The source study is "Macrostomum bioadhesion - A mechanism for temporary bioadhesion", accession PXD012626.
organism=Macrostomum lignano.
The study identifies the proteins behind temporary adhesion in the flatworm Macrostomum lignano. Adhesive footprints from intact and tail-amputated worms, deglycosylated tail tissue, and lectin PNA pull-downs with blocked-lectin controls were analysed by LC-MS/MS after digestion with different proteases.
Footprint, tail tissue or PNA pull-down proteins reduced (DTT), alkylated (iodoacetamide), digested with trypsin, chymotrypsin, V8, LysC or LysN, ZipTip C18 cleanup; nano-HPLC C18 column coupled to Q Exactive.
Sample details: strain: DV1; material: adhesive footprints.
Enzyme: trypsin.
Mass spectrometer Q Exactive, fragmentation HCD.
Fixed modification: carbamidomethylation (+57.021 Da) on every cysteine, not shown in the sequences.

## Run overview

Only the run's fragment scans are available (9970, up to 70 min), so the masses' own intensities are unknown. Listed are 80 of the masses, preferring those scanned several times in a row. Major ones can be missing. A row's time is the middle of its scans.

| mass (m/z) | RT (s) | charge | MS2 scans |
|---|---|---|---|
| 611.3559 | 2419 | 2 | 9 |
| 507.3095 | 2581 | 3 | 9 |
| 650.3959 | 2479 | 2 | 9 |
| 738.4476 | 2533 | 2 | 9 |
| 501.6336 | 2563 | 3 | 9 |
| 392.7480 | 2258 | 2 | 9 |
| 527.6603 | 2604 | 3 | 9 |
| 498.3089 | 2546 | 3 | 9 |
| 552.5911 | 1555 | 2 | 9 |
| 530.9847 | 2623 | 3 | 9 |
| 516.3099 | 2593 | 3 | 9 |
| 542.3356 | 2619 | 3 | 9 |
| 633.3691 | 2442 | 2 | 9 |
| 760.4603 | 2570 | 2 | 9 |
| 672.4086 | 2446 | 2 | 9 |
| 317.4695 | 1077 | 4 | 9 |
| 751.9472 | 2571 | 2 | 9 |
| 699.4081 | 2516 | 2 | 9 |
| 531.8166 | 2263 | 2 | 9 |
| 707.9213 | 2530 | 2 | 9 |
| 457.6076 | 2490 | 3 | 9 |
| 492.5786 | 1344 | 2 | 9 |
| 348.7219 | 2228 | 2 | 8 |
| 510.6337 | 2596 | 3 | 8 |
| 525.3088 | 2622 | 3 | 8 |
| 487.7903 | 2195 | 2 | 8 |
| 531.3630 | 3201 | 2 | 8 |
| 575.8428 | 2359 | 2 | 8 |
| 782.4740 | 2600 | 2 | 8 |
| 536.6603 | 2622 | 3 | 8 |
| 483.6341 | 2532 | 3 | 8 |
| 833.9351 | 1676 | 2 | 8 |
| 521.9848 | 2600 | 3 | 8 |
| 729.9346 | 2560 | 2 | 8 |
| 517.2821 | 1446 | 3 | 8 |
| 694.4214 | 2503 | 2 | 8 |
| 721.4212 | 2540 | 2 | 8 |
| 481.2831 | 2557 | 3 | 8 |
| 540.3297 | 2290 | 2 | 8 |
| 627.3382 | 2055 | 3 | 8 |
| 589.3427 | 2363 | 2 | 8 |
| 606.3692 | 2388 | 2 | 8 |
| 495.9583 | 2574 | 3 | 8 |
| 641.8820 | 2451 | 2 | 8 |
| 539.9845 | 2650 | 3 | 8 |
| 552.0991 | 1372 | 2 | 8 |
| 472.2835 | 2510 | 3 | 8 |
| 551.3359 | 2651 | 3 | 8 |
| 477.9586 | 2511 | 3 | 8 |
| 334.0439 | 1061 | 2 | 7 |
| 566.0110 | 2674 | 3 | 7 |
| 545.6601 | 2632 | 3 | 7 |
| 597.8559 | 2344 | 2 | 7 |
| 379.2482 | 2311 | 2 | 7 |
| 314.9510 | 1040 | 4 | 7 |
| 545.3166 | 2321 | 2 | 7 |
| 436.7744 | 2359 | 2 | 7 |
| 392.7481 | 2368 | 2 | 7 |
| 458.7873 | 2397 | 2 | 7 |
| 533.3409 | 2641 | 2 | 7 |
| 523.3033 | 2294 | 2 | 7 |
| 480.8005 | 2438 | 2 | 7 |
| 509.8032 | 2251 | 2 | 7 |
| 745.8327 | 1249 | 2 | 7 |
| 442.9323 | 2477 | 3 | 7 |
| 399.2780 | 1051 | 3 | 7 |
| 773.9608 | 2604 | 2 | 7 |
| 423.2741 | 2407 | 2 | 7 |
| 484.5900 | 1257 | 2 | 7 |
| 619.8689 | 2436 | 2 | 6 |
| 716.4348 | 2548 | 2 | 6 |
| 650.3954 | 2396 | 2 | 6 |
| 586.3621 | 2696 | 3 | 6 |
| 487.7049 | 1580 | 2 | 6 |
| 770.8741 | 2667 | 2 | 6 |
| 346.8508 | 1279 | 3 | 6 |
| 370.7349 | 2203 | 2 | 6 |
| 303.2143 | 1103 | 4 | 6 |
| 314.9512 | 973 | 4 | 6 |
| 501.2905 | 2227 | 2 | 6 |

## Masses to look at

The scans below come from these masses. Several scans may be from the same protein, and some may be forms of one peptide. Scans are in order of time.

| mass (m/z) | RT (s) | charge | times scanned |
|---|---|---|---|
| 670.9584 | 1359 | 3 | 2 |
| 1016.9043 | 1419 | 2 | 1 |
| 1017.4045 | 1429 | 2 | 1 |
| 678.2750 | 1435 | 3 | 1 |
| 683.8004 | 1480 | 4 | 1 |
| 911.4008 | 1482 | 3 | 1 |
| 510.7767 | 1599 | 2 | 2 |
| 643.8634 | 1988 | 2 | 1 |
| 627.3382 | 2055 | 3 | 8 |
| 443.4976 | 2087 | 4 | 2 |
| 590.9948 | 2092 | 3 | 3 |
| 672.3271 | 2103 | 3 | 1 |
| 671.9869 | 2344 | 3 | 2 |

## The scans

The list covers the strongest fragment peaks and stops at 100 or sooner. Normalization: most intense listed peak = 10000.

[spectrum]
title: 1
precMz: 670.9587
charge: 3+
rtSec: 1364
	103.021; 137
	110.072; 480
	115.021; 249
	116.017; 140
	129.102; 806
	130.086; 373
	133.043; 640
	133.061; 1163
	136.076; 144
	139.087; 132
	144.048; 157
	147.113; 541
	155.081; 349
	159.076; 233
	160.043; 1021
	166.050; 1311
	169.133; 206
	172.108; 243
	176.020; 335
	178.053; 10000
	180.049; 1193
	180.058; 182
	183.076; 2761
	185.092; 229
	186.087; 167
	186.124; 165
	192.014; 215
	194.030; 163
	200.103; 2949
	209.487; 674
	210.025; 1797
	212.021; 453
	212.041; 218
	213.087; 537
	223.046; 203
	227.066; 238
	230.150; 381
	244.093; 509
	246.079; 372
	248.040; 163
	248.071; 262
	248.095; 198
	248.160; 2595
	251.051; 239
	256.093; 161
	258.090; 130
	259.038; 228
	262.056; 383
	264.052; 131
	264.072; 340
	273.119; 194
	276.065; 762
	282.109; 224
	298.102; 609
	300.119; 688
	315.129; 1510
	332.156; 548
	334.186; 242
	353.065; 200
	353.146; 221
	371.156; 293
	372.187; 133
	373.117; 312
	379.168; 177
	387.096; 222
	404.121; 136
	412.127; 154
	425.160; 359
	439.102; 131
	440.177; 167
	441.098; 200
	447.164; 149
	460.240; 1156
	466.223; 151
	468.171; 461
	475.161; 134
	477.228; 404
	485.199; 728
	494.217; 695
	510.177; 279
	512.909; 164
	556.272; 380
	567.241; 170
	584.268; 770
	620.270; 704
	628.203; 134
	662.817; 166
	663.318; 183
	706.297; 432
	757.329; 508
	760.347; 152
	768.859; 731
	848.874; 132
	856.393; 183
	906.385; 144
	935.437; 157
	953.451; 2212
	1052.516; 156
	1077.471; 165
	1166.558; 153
Likeliest peptide: AQDCPDSANVPVHCPDTK
Match confidence: 99%
Interpreted peaks: y1 +K = 147.113; y2 +T = 248.160; y4 +PD = 460.240; y5 +C = 620.270; y6 +H = 757.329; y6 2+ = 379.168; y7 +V = 856.393; y8 +P = 953.451; y8 2+ = 477.228; y9 +V = 1052.516; y10 +N = 1166.558; y12 2+ +SA = 662.817; y14 2+ +PD = 768.859; y15 2+ +C = 848.874; y16 2+ +D = 906.385; b2 +AQ = 200.103; b3 +D = 315.129; b4 +C = 475.161; y1-H2O = 129.102; y1-NH3 = 130.086; y2-H2O = 230.150; y8-H2O = 935.437; y14-NH3 2+ = 760.347; b2-NH3 = 183.076; b3-NH3 = 298.102; a2 = 172.108; a4 = 447.164; internal SAN = 273.119; internal PDS-H2O = 282.109; internal PDS = 300.119; internal PVH = 334.186; internal PDSA = 371.156; internal SANV = 372.187; internal DCP = 373.117; internal QDC = 404.121; internal PDSAN = 485.199; internal PVHC = 494.217; internal HCPD = 510.177; internal PDSANV = 584.268; internal PVHCPD = 706.297; Imm-H = 110.072; Imm-C(cam) = 133.043; y12 2+ M+1 = 663.318

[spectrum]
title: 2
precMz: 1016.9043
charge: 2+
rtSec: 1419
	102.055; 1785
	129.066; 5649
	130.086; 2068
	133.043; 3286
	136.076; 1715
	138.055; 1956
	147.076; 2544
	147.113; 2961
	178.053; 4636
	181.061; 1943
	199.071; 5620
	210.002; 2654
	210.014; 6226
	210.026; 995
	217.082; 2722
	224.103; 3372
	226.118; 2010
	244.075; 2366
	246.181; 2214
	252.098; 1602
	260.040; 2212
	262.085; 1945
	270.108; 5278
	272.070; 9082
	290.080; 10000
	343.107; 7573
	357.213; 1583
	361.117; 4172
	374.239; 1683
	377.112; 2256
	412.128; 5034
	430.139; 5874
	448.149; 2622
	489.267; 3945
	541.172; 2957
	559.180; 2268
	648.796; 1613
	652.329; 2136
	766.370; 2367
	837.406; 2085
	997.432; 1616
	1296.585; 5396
Likeliest peptide: ECASECPTTCANYDQVK
Match confidence: 99%
Interpreted peaks: y1 +K = 147.113; y2 +V = 246.181; y3 +Q = 374.239; y4 +D = 489.267; y5 +Y = 652.329; y6 +N = 766.370; y7 +A = 837.406; y8 +C = 997.432; y11 +PTT = 1296.585; y11 2+ = 648.796; b2 +EC = 290.080; b3 +A = 361.117; b4 +S = 448.149; y1-NH3 = 130.086; y3-NH3 = 357.213; b2-H2O = 272.070; b3-H2O = 343.107; b4-H2O = 430.139; b5-H2O = 559.180; a1 = 102.055; a2 = 262.085; internal SE-H2O = 199.071; internal SE = 217.082; internal SEC = 377.112; Imm-C(cam) = 133.043; Imm-Y = 136.076

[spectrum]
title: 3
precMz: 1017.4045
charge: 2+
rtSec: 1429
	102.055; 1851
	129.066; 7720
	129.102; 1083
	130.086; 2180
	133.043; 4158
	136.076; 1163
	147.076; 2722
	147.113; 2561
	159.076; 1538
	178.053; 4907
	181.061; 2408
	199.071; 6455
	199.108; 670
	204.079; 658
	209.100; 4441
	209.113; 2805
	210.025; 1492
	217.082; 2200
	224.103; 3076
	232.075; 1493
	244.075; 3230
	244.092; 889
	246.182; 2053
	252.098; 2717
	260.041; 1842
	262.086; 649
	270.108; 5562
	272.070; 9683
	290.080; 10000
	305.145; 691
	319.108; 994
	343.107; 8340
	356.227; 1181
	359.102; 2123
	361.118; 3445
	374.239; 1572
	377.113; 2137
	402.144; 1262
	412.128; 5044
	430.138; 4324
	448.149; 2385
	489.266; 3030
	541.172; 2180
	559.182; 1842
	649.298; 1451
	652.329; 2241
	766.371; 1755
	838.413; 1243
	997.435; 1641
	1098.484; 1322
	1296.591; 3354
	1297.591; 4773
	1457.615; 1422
Likeliest peptide: ECASECPTTCANYDQVK via the M+1 peak
Match confidence: 99%
Interpreted peaks: y1 +K = 147.113; y2 +V = 246.182; y3 +Q = 374.239; y4 +D = 489.266; y5 +Y = 652.329; y6 +N = 766.371; y8 +CA = 997.435; y9 +T = 1098.484; y11 +PT = 1296.591; b2 +EC = 290.080; b3 +A = 361.118; b4 +S = 448.149; y1-H2O = 129.102; y1-NH3 = 130.086; y3-H2O = 356.227; b2-H2O = 272.070; b3-H2O = 343.107; b4-H2O = 430.138; b5-H2O = 559.182; a1 = 102.055; a2 = 262.086; internal AS = 159.076; internal SE-H2O = 199.071; internal PT = 199.108; internal CA-CO = 204.079; internal SE = 217.082; internal CA = 232.075; internal DQ = 244.092; internal CAS = 319.108; internal SEC-H2O = 359.102; internal SEC = 377.113; Imm-C(cam) = 133.043; Imm-Y = 136.076; y11 M+1 = 1297.591

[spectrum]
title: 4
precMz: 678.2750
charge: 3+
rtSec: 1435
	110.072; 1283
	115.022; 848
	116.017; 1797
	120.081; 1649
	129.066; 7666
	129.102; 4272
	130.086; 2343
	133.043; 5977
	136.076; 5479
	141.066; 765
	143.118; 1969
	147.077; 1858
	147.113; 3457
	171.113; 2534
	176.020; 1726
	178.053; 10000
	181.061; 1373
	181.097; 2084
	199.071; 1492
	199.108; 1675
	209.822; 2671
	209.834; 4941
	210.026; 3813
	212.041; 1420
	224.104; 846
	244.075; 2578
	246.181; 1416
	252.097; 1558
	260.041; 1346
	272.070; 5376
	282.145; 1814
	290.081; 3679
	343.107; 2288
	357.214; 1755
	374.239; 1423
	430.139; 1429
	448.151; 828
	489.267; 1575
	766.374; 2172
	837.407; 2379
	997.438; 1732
The same neutral mass as scan 2, at another charge and at about the same time. Shared peaks include scan 2's b4, y1, y2, y3, y4, y6, y7 and y8.
Likeliest peptide: ECASECPTTCANYDQVK
Match confidence: 99%
Interpreted peaks: y1 +K = 147.113; y2 +V = 246.181; y3 +Q = 374.239; y4 +D = 489.267; y6 +NY = 766.374; y7 +A = 837.407; y8 +C = 997.438; b2 +EC = 290.081; b4 +AS = 448.151; y1-H2O = 129.102; y1-NH3 = 130.086; y3-NH3 = 357.214; b2-H2O = 272.070; b3-H2O = 343.107; b4-H2O = 430.139; Imm-C(cam) = 133.043; Imm-Y = 136.076

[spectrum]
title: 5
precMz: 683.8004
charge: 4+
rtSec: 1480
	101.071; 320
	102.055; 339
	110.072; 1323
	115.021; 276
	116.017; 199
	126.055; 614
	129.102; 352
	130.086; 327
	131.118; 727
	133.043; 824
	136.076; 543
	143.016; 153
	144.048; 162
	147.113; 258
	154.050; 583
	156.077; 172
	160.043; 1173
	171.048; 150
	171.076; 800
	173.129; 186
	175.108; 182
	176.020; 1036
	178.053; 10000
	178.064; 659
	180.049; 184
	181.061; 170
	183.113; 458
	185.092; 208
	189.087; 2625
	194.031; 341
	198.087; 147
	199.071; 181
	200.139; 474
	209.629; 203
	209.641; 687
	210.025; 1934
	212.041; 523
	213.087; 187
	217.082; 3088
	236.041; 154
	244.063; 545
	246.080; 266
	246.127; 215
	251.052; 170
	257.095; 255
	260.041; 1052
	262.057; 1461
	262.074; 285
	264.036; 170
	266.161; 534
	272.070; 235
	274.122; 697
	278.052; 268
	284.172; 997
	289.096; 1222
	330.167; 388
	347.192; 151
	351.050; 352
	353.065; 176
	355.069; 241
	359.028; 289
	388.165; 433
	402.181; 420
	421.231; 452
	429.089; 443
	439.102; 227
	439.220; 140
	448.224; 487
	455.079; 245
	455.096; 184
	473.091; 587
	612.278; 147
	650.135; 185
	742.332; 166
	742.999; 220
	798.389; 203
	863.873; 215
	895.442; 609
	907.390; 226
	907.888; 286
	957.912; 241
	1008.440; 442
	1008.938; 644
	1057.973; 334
Likeliest peptide: SELCQVTTSPRCECEPDYVHHK
Match confidence: 99%
Interpreted peaks: y1 +K = 147.113; y2 +H = 284.172; y3 +H = 421.231; y6 +DYV = 798.389; y7 +P = 895.442; y7 2+ = 448.224; y13 2+ = 863.873; y14 2+ +S = 907.390; y15 2+ +T = 957.912; y16 2+ +T = 1008.440; y17 2+ +V = 1057.973; b2 +SE = 217.082; b3 +L = 330.167; y1-H2O = 129.102; y1-NH3 = 130.086; y2-H2O = 266.161; y7-H2O 2+ = 439.220; b2-H2O = 199.071; a2 = 189.087; internal CQV = 388.165; internal LCQ = 402.181; internal PDYVH = 612.278; Imm-Q = 101.071; Imm-E = 102.055; Imm-H = 110.072; Imm-C(cam) = 133.043; Imm-Y = 136.076; y14 2+ M+1 = 907.888; y16 2+ M+1 = 1008.938

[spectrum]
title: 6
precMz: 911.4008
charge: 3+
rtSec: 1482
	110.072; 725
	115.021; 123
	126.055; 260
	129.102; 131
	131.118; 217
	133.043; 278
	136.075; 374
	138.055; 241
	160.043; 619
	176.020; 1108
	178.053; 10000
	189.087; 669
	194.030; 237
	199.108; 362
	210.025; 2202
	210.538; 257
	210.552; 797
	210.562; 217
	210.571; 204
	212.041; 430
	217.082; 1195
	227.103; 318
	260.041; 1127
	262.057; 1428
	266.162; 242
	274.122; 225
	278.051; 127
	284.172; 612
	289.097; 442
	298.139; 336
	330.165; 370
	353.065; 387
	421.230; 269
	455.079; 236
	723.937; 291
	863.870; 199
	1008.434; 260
Same neutral mass as scan 5, at another charge and at about the same time. Shared peaks include that scan's b2, b3, y2, y3, y13 2+ and y16 2+.
Likeliest peptide: SELCQVTTSPRCECEPDYVHHK
Match confidence: 90%
Interpreted peaks: y2 +HK = 284.172; y3 +H = 421.230; y13 2+ = 863.870; y16 2+ +TTS = 1008.434; b2 +SE = 217.082; b3 +L = 330.165; y1-H2O = 129.102; y2-H2O = 266.162; a2 = 189.087; Imm-H = 110.072; Imm-C(cam) = 133.043; Imm-Y = 136.075

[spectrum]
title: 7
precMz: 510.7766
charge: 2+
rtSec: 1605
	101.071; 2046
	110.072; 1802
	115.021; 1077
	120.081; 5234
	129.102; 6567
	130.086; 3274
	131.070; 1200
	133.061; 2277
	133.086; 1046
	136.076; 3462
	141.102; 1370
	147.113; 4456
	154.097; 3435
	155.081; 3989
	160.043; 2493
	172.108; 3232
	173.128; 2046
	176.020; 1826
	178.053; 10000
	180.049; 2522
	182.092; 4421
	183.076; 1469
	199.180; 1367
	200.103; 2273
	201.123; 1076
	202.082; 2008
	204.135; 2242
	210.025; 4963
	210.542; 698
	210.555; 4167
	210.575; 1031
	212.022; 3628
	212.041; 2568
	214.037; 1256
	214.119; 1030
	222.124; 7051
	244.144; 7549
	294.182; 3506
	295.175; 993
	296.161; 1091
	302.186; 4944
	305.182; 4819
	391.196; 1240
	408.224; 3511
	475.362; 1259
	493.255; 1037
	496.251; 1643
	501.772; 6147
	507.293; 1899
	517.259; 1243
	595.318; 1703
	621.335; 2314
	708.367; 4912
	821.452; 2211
Likeliest peptide: QALSNVNFK
Match confidence: 99%
Interpreted peaks: y1 +K = 147.113; y2 +F = 294.182; y3 +N = 408.224; y4 +V = 507.293; y5 +N = 621.335; y6 +S = 708.367; y7 +L = 821.452; b2 +QA = 200.103; y1-H2O = 129.102; y1-NH3 = 130.086; y3-NH3 = 391.196; b2-H2O = 182.092; b2-NH3 = 183.076; b3-H2O = 295.175; b3-NH3 = 296.161; b5-H2O = 496.251; b6-H2O = 595.318; a1 = 101.071; a2 = 172.108; parent-H2O 2+ = 501.772; Imm-F = 120.081

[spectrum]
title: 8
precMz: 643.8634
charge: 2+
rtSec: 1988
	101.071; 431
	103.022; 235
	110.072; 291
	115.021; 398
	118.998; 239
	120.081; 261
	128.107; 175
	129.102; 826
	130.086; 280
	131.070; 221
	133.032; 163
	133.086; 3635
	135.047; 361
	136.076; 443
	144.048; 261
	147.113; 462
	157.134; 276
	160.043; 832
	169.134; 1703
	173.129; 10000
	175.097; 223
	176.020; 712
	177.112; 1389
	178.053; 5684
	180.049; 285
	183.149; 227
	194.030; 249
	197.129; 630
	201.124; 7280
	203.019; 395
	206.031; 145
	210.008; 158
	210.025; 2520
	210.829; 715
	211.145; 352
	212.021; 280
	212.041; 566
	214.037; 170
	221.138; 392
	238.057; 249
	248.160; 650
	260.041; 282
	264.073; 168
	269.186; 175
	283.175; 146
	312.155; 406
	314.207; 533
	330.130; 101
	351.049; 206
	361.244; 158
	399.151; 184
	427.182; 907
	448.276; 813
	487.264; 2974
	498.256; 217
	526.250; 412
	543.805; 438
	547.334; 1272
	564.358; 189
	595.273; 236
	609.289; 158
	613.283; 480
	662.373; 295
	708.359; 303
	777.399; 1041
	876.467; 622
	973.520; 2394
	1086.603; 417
Likeliest peptide: TVLPVDDVSITK
Match confidence: 99%
Interpreted peaks: y1 +K = 147.113; y2 +T = 248.160; y3 +I = 361.244; y4 +S = 448.276; y6 +DV = 662.373; y7 +D = 777.399; y8 +V = 876.467; y9 +P = 973.520; y9 2+ = 487.264; y10 +L = 1086.603; y10 2+ = 543.805; b2 +TV = 201.124; b3 +L = 314.207; y1-H2O = 129.102; y1-NH3 = 130.086; a2 = 173.129; internal PV-CO = 169.134; internal LP-CO = 183.149; internal PV = 197.129; internal LP = 211.145; internal PVD = 312.155; internal VDD = 330.130; internal PVDD = 427.182; internal PVDDV = 526.250; internal PVDDVS = 613.283

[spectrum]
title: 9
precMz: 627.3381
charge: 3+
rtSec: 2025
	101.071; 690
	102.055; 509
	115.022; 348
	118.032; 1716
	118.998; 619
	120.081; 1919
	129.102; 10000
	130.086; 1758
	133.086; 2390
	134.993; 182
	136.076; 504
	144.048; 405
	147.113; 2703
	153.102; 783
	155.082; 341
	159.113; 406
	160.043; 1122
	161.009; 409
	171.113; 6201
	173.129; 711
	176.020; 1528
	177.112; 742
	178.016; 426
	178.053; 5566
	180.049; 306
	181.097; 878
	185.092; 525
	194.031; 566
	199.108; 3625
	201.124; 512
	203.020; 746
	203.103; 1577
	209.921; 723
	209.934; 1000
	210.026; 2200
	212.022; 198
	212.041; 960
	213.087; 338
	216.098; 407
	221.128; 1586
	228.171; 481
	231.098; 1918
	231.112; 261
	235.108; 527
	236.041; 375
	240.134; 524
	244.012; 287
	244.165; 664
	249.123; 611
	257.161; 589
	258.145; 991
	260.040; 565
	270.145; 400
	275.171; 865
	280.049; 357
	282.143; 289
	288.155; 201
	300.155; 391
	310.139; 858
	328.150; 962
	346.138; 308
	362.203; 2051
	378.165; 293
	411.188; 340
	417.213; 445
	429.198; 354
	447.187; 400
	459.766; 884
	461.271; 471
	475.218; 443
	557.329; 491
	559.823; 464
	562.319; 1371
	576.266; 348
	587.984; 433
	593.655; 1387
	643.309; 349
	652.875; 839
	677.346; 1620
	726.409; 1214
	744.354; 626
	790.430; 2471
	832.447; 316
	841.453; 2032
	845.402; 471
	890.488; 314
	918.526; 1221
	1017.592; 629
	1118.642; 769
Likeliest peptide: TPTEFSVTVKLDTVSQK
Match confidence: 99%
Interpreted peaks: y1 +K = 147.113; y2 +Q = 275.171; y3 +S = 362.203; y4 +V = 461.271; y5 +T = 562.319; y6 +D = 677.346; y7 +L = 790.430; y8 +K = 918.526; y8 2+ = 459.766; y9 +V = 1017.592; y10 +T = 1118.642; y10 2+ = 559.823; y12 2+ +SV = 652.875; y13 2+ +F = 726.409; y15 2+ +TE = 841.453; y16 3+ +P = 593.655; b2 +TP = 199.108; b3 +T = 300.155; b4 +E = 429.198; b5 +F = 576.266; y1-H2O = 129.102; y1-NH3 = 130.086; y2-H2O = 257.161; y2-NH3 = 258.145; y15-H2O 2+ = 832.447; b2-H2O = 181.097; b3-H2O = 282.143; b4-H2O = 411.188; b7-H2O = 744.354; b8-H2O = 845.402; a2 = 171.113; internal VT-CO = 173.129; internal VT = 201.124; internal TE-CO = 203.103; internal TE-H2O = 213.087; internal SQ = 216.098; internal VK = 228.171; internal TE = 231.098; internal FS = 235.108; internal SVT-H2O = 270.145; internal SVT = 288.155; internal PTE-H2O = 310.139; internal PTE = 328.150; internal TEF = 378.165; internal PTEF = 475.218; Imm-Q = 101.071; Imm-E = 102.055; Imm-F = 120.081

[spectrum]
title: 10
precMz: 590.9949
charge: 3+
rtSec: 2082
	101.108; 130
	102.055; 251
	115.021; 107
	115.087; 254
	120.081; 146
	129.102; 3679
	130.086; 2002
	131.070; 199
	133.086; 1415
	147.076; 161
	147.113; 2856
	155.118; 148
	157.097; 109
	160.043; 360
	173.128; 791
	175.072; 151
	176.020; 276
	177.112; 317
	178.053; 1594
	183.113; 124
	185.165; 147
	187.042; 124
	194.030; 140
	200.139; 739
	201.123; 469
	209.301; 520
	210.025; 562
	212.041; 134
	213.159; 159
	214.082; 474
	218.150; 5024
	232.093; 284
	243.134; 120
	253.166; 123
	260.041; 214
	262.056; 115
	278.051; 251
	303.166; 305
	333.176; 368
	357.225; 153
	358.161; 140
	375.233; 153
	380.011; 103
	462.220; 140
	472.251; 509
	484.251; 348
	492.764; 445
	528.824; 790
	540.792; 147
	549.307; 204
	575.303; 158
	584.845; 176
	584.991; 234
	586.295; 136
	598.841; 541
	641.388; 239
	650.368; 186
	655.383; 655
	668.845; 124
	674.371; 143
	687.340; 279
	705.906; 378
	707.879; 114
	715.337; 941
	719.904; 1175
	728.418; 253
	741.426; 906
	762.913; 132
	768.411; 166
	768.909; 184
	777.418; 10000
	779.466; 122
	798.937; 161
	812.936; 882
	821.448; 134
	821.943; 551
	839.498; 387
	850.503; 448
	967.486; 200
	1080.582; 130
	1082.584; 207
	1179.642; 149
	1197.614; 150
Likeliest peptide: SLRDNELRIVLEDAK
Match confidence: 99%
Interpreted peaks: y1 +K = 147.113; y2 +A = 218.150; y3 +D = 333.176; y4 +E = 462.220; y5 +L = 575.303; y6 +V = 674.371; y9 2+ +LRI = 528.824; y11 2+ +NE = 650.368; y12 2+ +D = 707.879; b2 +SL = 201.123; b3 +R = 357.225; b4 +D = 472.251; b5 +N = 586.295; b6 +E = 715.337; b8 2+ +LR = 492.764; b9 2+ +I = 549.307; b10 2+ +V = 598.841; b11 2+ +L = 655.383; b12 2+ +E = 719.904; b13 2+ +D = 777.418; b14 2+ +A = 812.936; y1-H2O = 129.102; y1-NH3 = 130.086; y2-H2O = 200.139; b2-H2O = 183.113; b8-NH3 2+ = 484.251; b9-NH3 = 1080.582; b9-NH3 2+ = 540.792; b10-NH3 = 1179.642; b13-H2O 2+ = 768.411; b13-NH3 2+ = 768.909; a2 = 173.128; a6 = 687.340; parent-H2O 3+ = 584.991; internal IV-CO = 185.165; internal IV = 213.159; internal EL = 243.134; internal LED = 358.161; Imm-K = 101.108; Imm-E = 102.055

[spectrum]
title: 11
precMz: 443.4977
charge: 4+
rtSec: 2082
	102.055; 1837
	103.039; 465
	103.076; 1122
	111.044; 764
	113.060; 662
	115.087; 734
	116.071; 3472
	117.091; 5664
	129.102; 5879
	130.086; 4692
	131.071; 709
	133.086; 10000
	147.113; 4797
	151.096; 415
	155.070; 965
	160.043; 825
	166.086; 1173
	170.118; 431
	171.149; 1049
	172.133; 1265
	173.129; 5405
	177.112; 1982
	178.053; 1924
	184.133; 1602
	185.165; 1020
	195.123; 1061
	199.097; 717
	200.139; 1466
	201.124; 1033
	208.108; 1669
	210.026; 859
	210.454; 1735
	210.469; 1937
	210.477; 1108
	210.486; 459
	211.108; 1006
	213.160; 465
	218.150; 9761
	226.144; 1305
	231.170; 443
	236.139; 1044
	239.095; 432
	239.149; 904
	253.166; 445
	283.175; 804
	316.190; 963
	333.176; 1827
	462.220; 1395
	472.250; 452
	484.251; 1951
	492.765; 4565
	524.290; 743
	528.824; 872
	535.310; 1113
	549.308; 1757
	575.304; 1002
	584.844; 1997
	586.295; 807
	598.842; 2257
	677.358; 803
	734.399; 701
Same neutral mass as scan 10, at another charge and at about the same time. The peaks in common include scan 10's b9 2+, b10 2+, y1, y2, y3, y4, y5 and y9 2+.
Likeliest peptide: SLRDNELRIVLEDAK
Match confidence: 99%
Interpreted peaks: y1 +K = 147.113; y2 +A = 218.150; y3 +D = 333.176; y4 +E = 462.220; y5 +L = 575.304; y9 2+ = 528.824; y13 3+ = 524.290; b2 +SL = 201.124; b4 +RD = 472.250; b5 +N = 586.295; b8 2+ +ELR = 492.765; b9 2+ +I = 549.308; b10 2+ +V = 598.842; y1-H2O = 129.102; y1-NH3 = 130.086; y2-H2O = 200.139; b8-NH3 2+ = 484.251; a2 = 173.129; internal IV-CO = 185.165; internal IV = 213.160; Imm-E = 102.055

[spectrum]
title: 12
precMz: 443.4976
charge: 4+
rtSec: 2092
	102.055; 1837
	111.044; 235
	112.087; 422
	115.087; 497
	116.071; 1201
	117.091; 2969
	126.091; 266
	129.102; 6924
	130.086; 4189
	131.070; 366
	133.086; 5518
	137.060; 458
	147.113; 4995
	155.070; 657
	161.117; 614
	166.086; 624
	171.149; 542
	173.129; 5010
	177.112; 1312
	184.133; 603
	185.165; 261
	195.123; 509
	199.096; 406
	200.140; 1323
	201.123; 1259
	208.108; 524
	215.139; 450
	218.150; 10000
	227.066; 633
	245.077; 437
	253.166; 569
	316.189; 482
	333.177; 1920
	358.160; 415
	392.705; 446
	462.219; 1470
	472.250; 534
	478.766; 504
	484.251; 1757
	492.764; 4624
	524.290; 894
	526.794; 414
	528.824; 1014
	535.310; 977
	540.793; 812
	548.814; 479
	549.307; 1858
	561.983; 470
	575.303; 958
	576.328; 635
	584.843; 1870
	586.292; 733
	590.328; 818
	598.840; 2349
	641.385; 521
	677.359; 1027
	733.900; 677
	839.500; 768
Same precursor as scan 11 and at about the same time. The peaks in common include that scan's b10 2+, y1, y2, y3, y4, y5, y9 2+ and y13 3+.
Likeliest peptide: SLRDNELRIVLEDAK
Match confidence: 99%
Interpreted peaks: y1 +K = 147.113; y2 +A = 218.150; y3 +D = 333.177; y4 +E = 462.219; y5 +L = 575.303; y9 2+ = 528.824; y13 3+ = 524.290; y14 3+ +L = 561.983; b2 +SL = 201.123; b4 +RD = 472.250; b5 +N = 586.292; b8 2+ +ELR = 492.764; b9 2+ +I = 549.307; b10 2+ +V = 598.840; y1-H2O = 129.102; y1-NH3 = 130.086; y2-H2O = 200.140; b8-NH3 2+ = 484.251; b9-NH3 2+ = 540.793; b10-NH3 2+ = 590.328; a2 = 173.129; internal ED-H2O = 227.066; internal ED = 245.077; internal LED = 358.160; Imm-E = 102.055; Imm-R-NH3 = 112.087

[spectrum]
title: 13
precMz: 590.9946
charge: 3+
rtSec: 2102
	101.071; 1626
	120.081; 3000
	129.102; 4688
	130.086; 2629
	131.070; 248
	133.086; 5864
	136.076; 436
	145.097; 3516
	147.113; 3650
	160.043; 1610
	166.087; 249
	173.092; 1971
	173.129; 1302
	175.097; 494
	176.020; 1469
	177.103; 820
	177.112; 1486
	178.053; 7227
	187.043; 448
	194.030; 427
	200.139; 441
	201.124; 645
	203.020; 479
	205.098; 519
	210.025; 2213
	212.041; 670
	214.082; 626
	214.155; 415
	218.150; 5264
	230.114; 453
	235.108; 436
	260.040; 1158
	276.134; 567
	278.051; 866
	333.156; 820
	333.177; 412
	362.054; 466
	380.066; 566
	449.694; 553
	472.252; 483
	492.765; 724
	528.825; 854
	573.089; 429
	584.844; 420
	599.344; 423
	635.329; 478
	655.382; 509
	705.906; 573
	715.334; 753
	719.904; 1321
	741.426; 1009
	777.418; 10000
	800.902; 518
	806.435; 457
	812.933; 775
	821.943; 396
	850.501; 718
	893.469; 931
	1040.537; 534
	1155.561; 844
Same neutral mass as scan 11, in a different charge state and at about the same time. The peaks in common include that scan's b2, b4, b8 2+, y1, y2, y3 and y9 2+.
Likeliest peptide: SLRDNELRIVLEDAK
Match confidence: 99%
Interpreted peaks: y1 +K = 147.113; y2 +A = 218.150; y3 +D = 333.177; y9 2+ = 528.825; b2 +SL = 201.124; b4 +RD = 472.252; b6 +NE = 715.334; b8 2+ +LR = 492.765; b11 2+ +IVL = 655.382; b12 2+ +E = 719.904; b13 2+ +D = 777.418; b14 2+ +A = 812.933; y1-H2O = 129.102; y1-NH3 = 130.086; y2-H2O = 200.139; a2 = 173.129
Apparently also in the isolation window: TAGFQIDFSTDSRLSK [z=3] - b2 = 173.092; b3 = 230.114; y7 = 806.435; y8 = 893.469; y9 = 1040.537; y10 = 1155.561

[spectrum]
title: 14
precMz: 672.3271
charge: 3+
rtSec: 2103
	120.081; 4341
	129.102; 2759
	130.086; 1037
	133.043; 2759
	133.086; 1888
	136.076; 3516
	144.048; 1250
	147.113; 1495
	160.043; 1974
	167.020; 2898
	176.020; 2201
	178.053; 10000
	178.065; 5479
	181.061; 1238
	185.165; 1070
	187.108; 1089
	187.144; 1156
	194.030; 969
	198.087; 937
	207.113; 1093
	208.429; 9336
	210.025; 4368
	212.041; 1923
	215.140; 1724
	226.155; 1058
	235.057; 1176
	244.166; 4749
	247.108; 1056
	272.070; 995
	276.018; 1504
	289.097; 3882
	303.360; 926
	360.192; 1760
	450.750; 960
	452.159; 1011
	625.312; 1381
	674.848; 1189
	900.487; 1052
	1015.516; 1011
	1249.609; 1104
Likeliest peptide: CQYTLVSFDGDASRGLPK via the M+1 peak
Match confidence: 90%
Interpreted peaks: y1 +K = 147.113; y2 +P = 244.166; y9 = 900.487; y9 2+ = 450.750; y10 +D = 1015.516; y12 +SF = 1249.609; y12 2+ = 625.312; y13 2+ +V = 674.848; b2 +CQ = 289.097; b3 +Y = 452.159; y1-H2O = 129.102; y1-NH3 = 130.086; y2-H2O = 226.155; b2-NH3 = 272.070; a1 = 133.043; Imm-F = 120.081; Imm-Y = 136.076

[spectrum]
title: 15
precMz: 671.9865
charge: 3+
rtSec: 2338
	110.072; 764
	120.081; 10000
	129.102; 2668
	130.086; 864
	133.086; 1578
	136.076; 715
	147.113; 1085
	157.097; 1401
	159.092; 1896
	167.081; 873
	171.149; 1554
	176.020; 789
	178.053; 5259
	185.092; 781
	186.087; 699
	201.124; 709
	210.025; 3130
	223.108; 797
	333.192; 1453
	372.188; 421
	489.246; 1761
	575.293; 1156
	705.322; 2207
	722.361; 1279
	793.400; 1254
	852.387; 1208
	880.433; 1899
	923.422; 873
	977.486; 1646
Likeliest peptide: KNEFGEFANPSAFGNAWK
Match confidence: 99%
Interpreted peaks: y1 +K = 147.113; y2 +W = 333.192; y5 +GNA = 575.293; y6 +F = 722.361; y7 +A = 793.400; y8 +S = 880.433; y9 +P = 977.486; y9 2+ = 489.246; b3 +KNE = 372.188; b6 +FGE = 705.322; b7 +F = 852.387; b8 +A = 923.422; y1-H2O = 129.102; y1-NH3 = 130.086; internal PS-CO = 157.097; internal PS-H2O = 167.081; internal PS = 185.092; internal AN = 186.087; Imm-F = 120.081; Imm-W = 159.092

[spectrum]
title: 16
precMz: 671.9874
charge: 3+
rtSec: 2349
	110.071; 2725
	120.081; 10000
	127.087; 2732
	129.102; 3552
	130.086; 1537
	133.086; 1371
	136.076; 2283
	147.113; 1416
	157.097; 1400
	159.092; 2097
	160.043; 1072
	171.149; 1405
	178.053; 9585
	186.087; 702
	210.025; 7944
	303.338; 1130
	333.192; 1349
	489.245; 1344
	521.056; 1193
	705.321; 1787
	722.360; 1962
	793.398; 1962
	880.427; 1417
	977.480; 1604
Same precursor as scan 15 and at about the same time. Shared peaks include scan 15's b6, y1, y2, y6, y7, y8, y9 and y9 2+.
Likeliest peptide: KNEFGEFANPSAFGNAWK
Match confidence: 90%
Interpreted peaks: y1 +K = 147.113; y2 +W = 333.192; y6 = 722.360; y7 +A = 793.398; y8 +S = 880.427; y9 +P = 977.480; y9 2+ = 489.245; b6 = 705.321; y1-H2O = 129.102; y1-NH3 = 130.086; internal AN = 186.087; Imm-F = 120.081; Imm-W = 159.092

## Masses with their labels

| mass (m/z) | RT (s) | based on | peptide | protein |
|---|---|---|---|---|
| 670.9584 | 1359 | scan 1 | AQDCPDSANVPVHCPDTK | VWFD domain-containing protein (A0A1I8IM20) |
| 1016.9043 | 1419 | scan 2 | ECASECPTTCANYDQVK | VWFD domain-containing protein (A0A1I8IM20) |
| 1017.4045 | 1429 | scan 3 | ECASECPTTCANYDQVK via the M+1 peak | VWFD domain-containing protein (A0A1I8IM20) |
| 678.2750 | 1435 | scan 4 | ECASECPTTCANYDQVK | VWFD domain-containing protein (A0A1I8IM20) |
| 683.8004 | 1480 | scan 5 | SELCQVTTSPRCECEPDYVHHK | VWFD domain-containing protein (A0A1I8IM20) |
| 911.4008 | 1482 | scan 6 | SELCQVTTSPRCECEPDYVHHK | VWFD domain-containing protein (A0A1I8IM20) |
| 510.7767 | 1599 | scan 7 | QALSNVNFK | VWFD domain-containing protein (A0A1I8IM20) |
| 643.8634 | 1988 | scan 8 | TVLPVDDVSITK | VWFD domain-containing protein (A0A1I8IM20) |
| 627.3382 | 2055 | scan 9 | TPTEFSVTVKLDTVSQK | VWFD domain-containing protein (A0A1I8IM20) |
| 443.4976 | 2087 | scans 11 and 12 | SLRDNELRIVLEDAK | VWFD domain-containing protein (A0A1I8IM20) |
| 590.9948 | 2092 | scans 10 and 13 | SLRDNELRIVLEDAK | VWFD domain-containing protein (A0A1I8IM20) |
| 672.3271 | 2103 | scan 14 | CQYTLVSFDGDASRGLPK via the M+1 peak | VWFD domain-containing protein (A0A1I8IM20) |
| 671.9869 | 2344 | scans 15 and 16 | KNEFGEFANPSAFGNAWK | VWFD domain-containing protein (A0A1I8IM20) |

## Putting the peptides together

- Scans 1, 2, 3, 4, 5, 6, 7, 8, 9, 10, 11, 12, 13, 14, 15 and 16: 9 peptides of VWFD domain-containing protein (A0A1I8IM20). These scans cover residues 586-621, 710-748, 1296-1313, 2003-2011, 2050-2061 and 2072-2103 of its 2343 residues.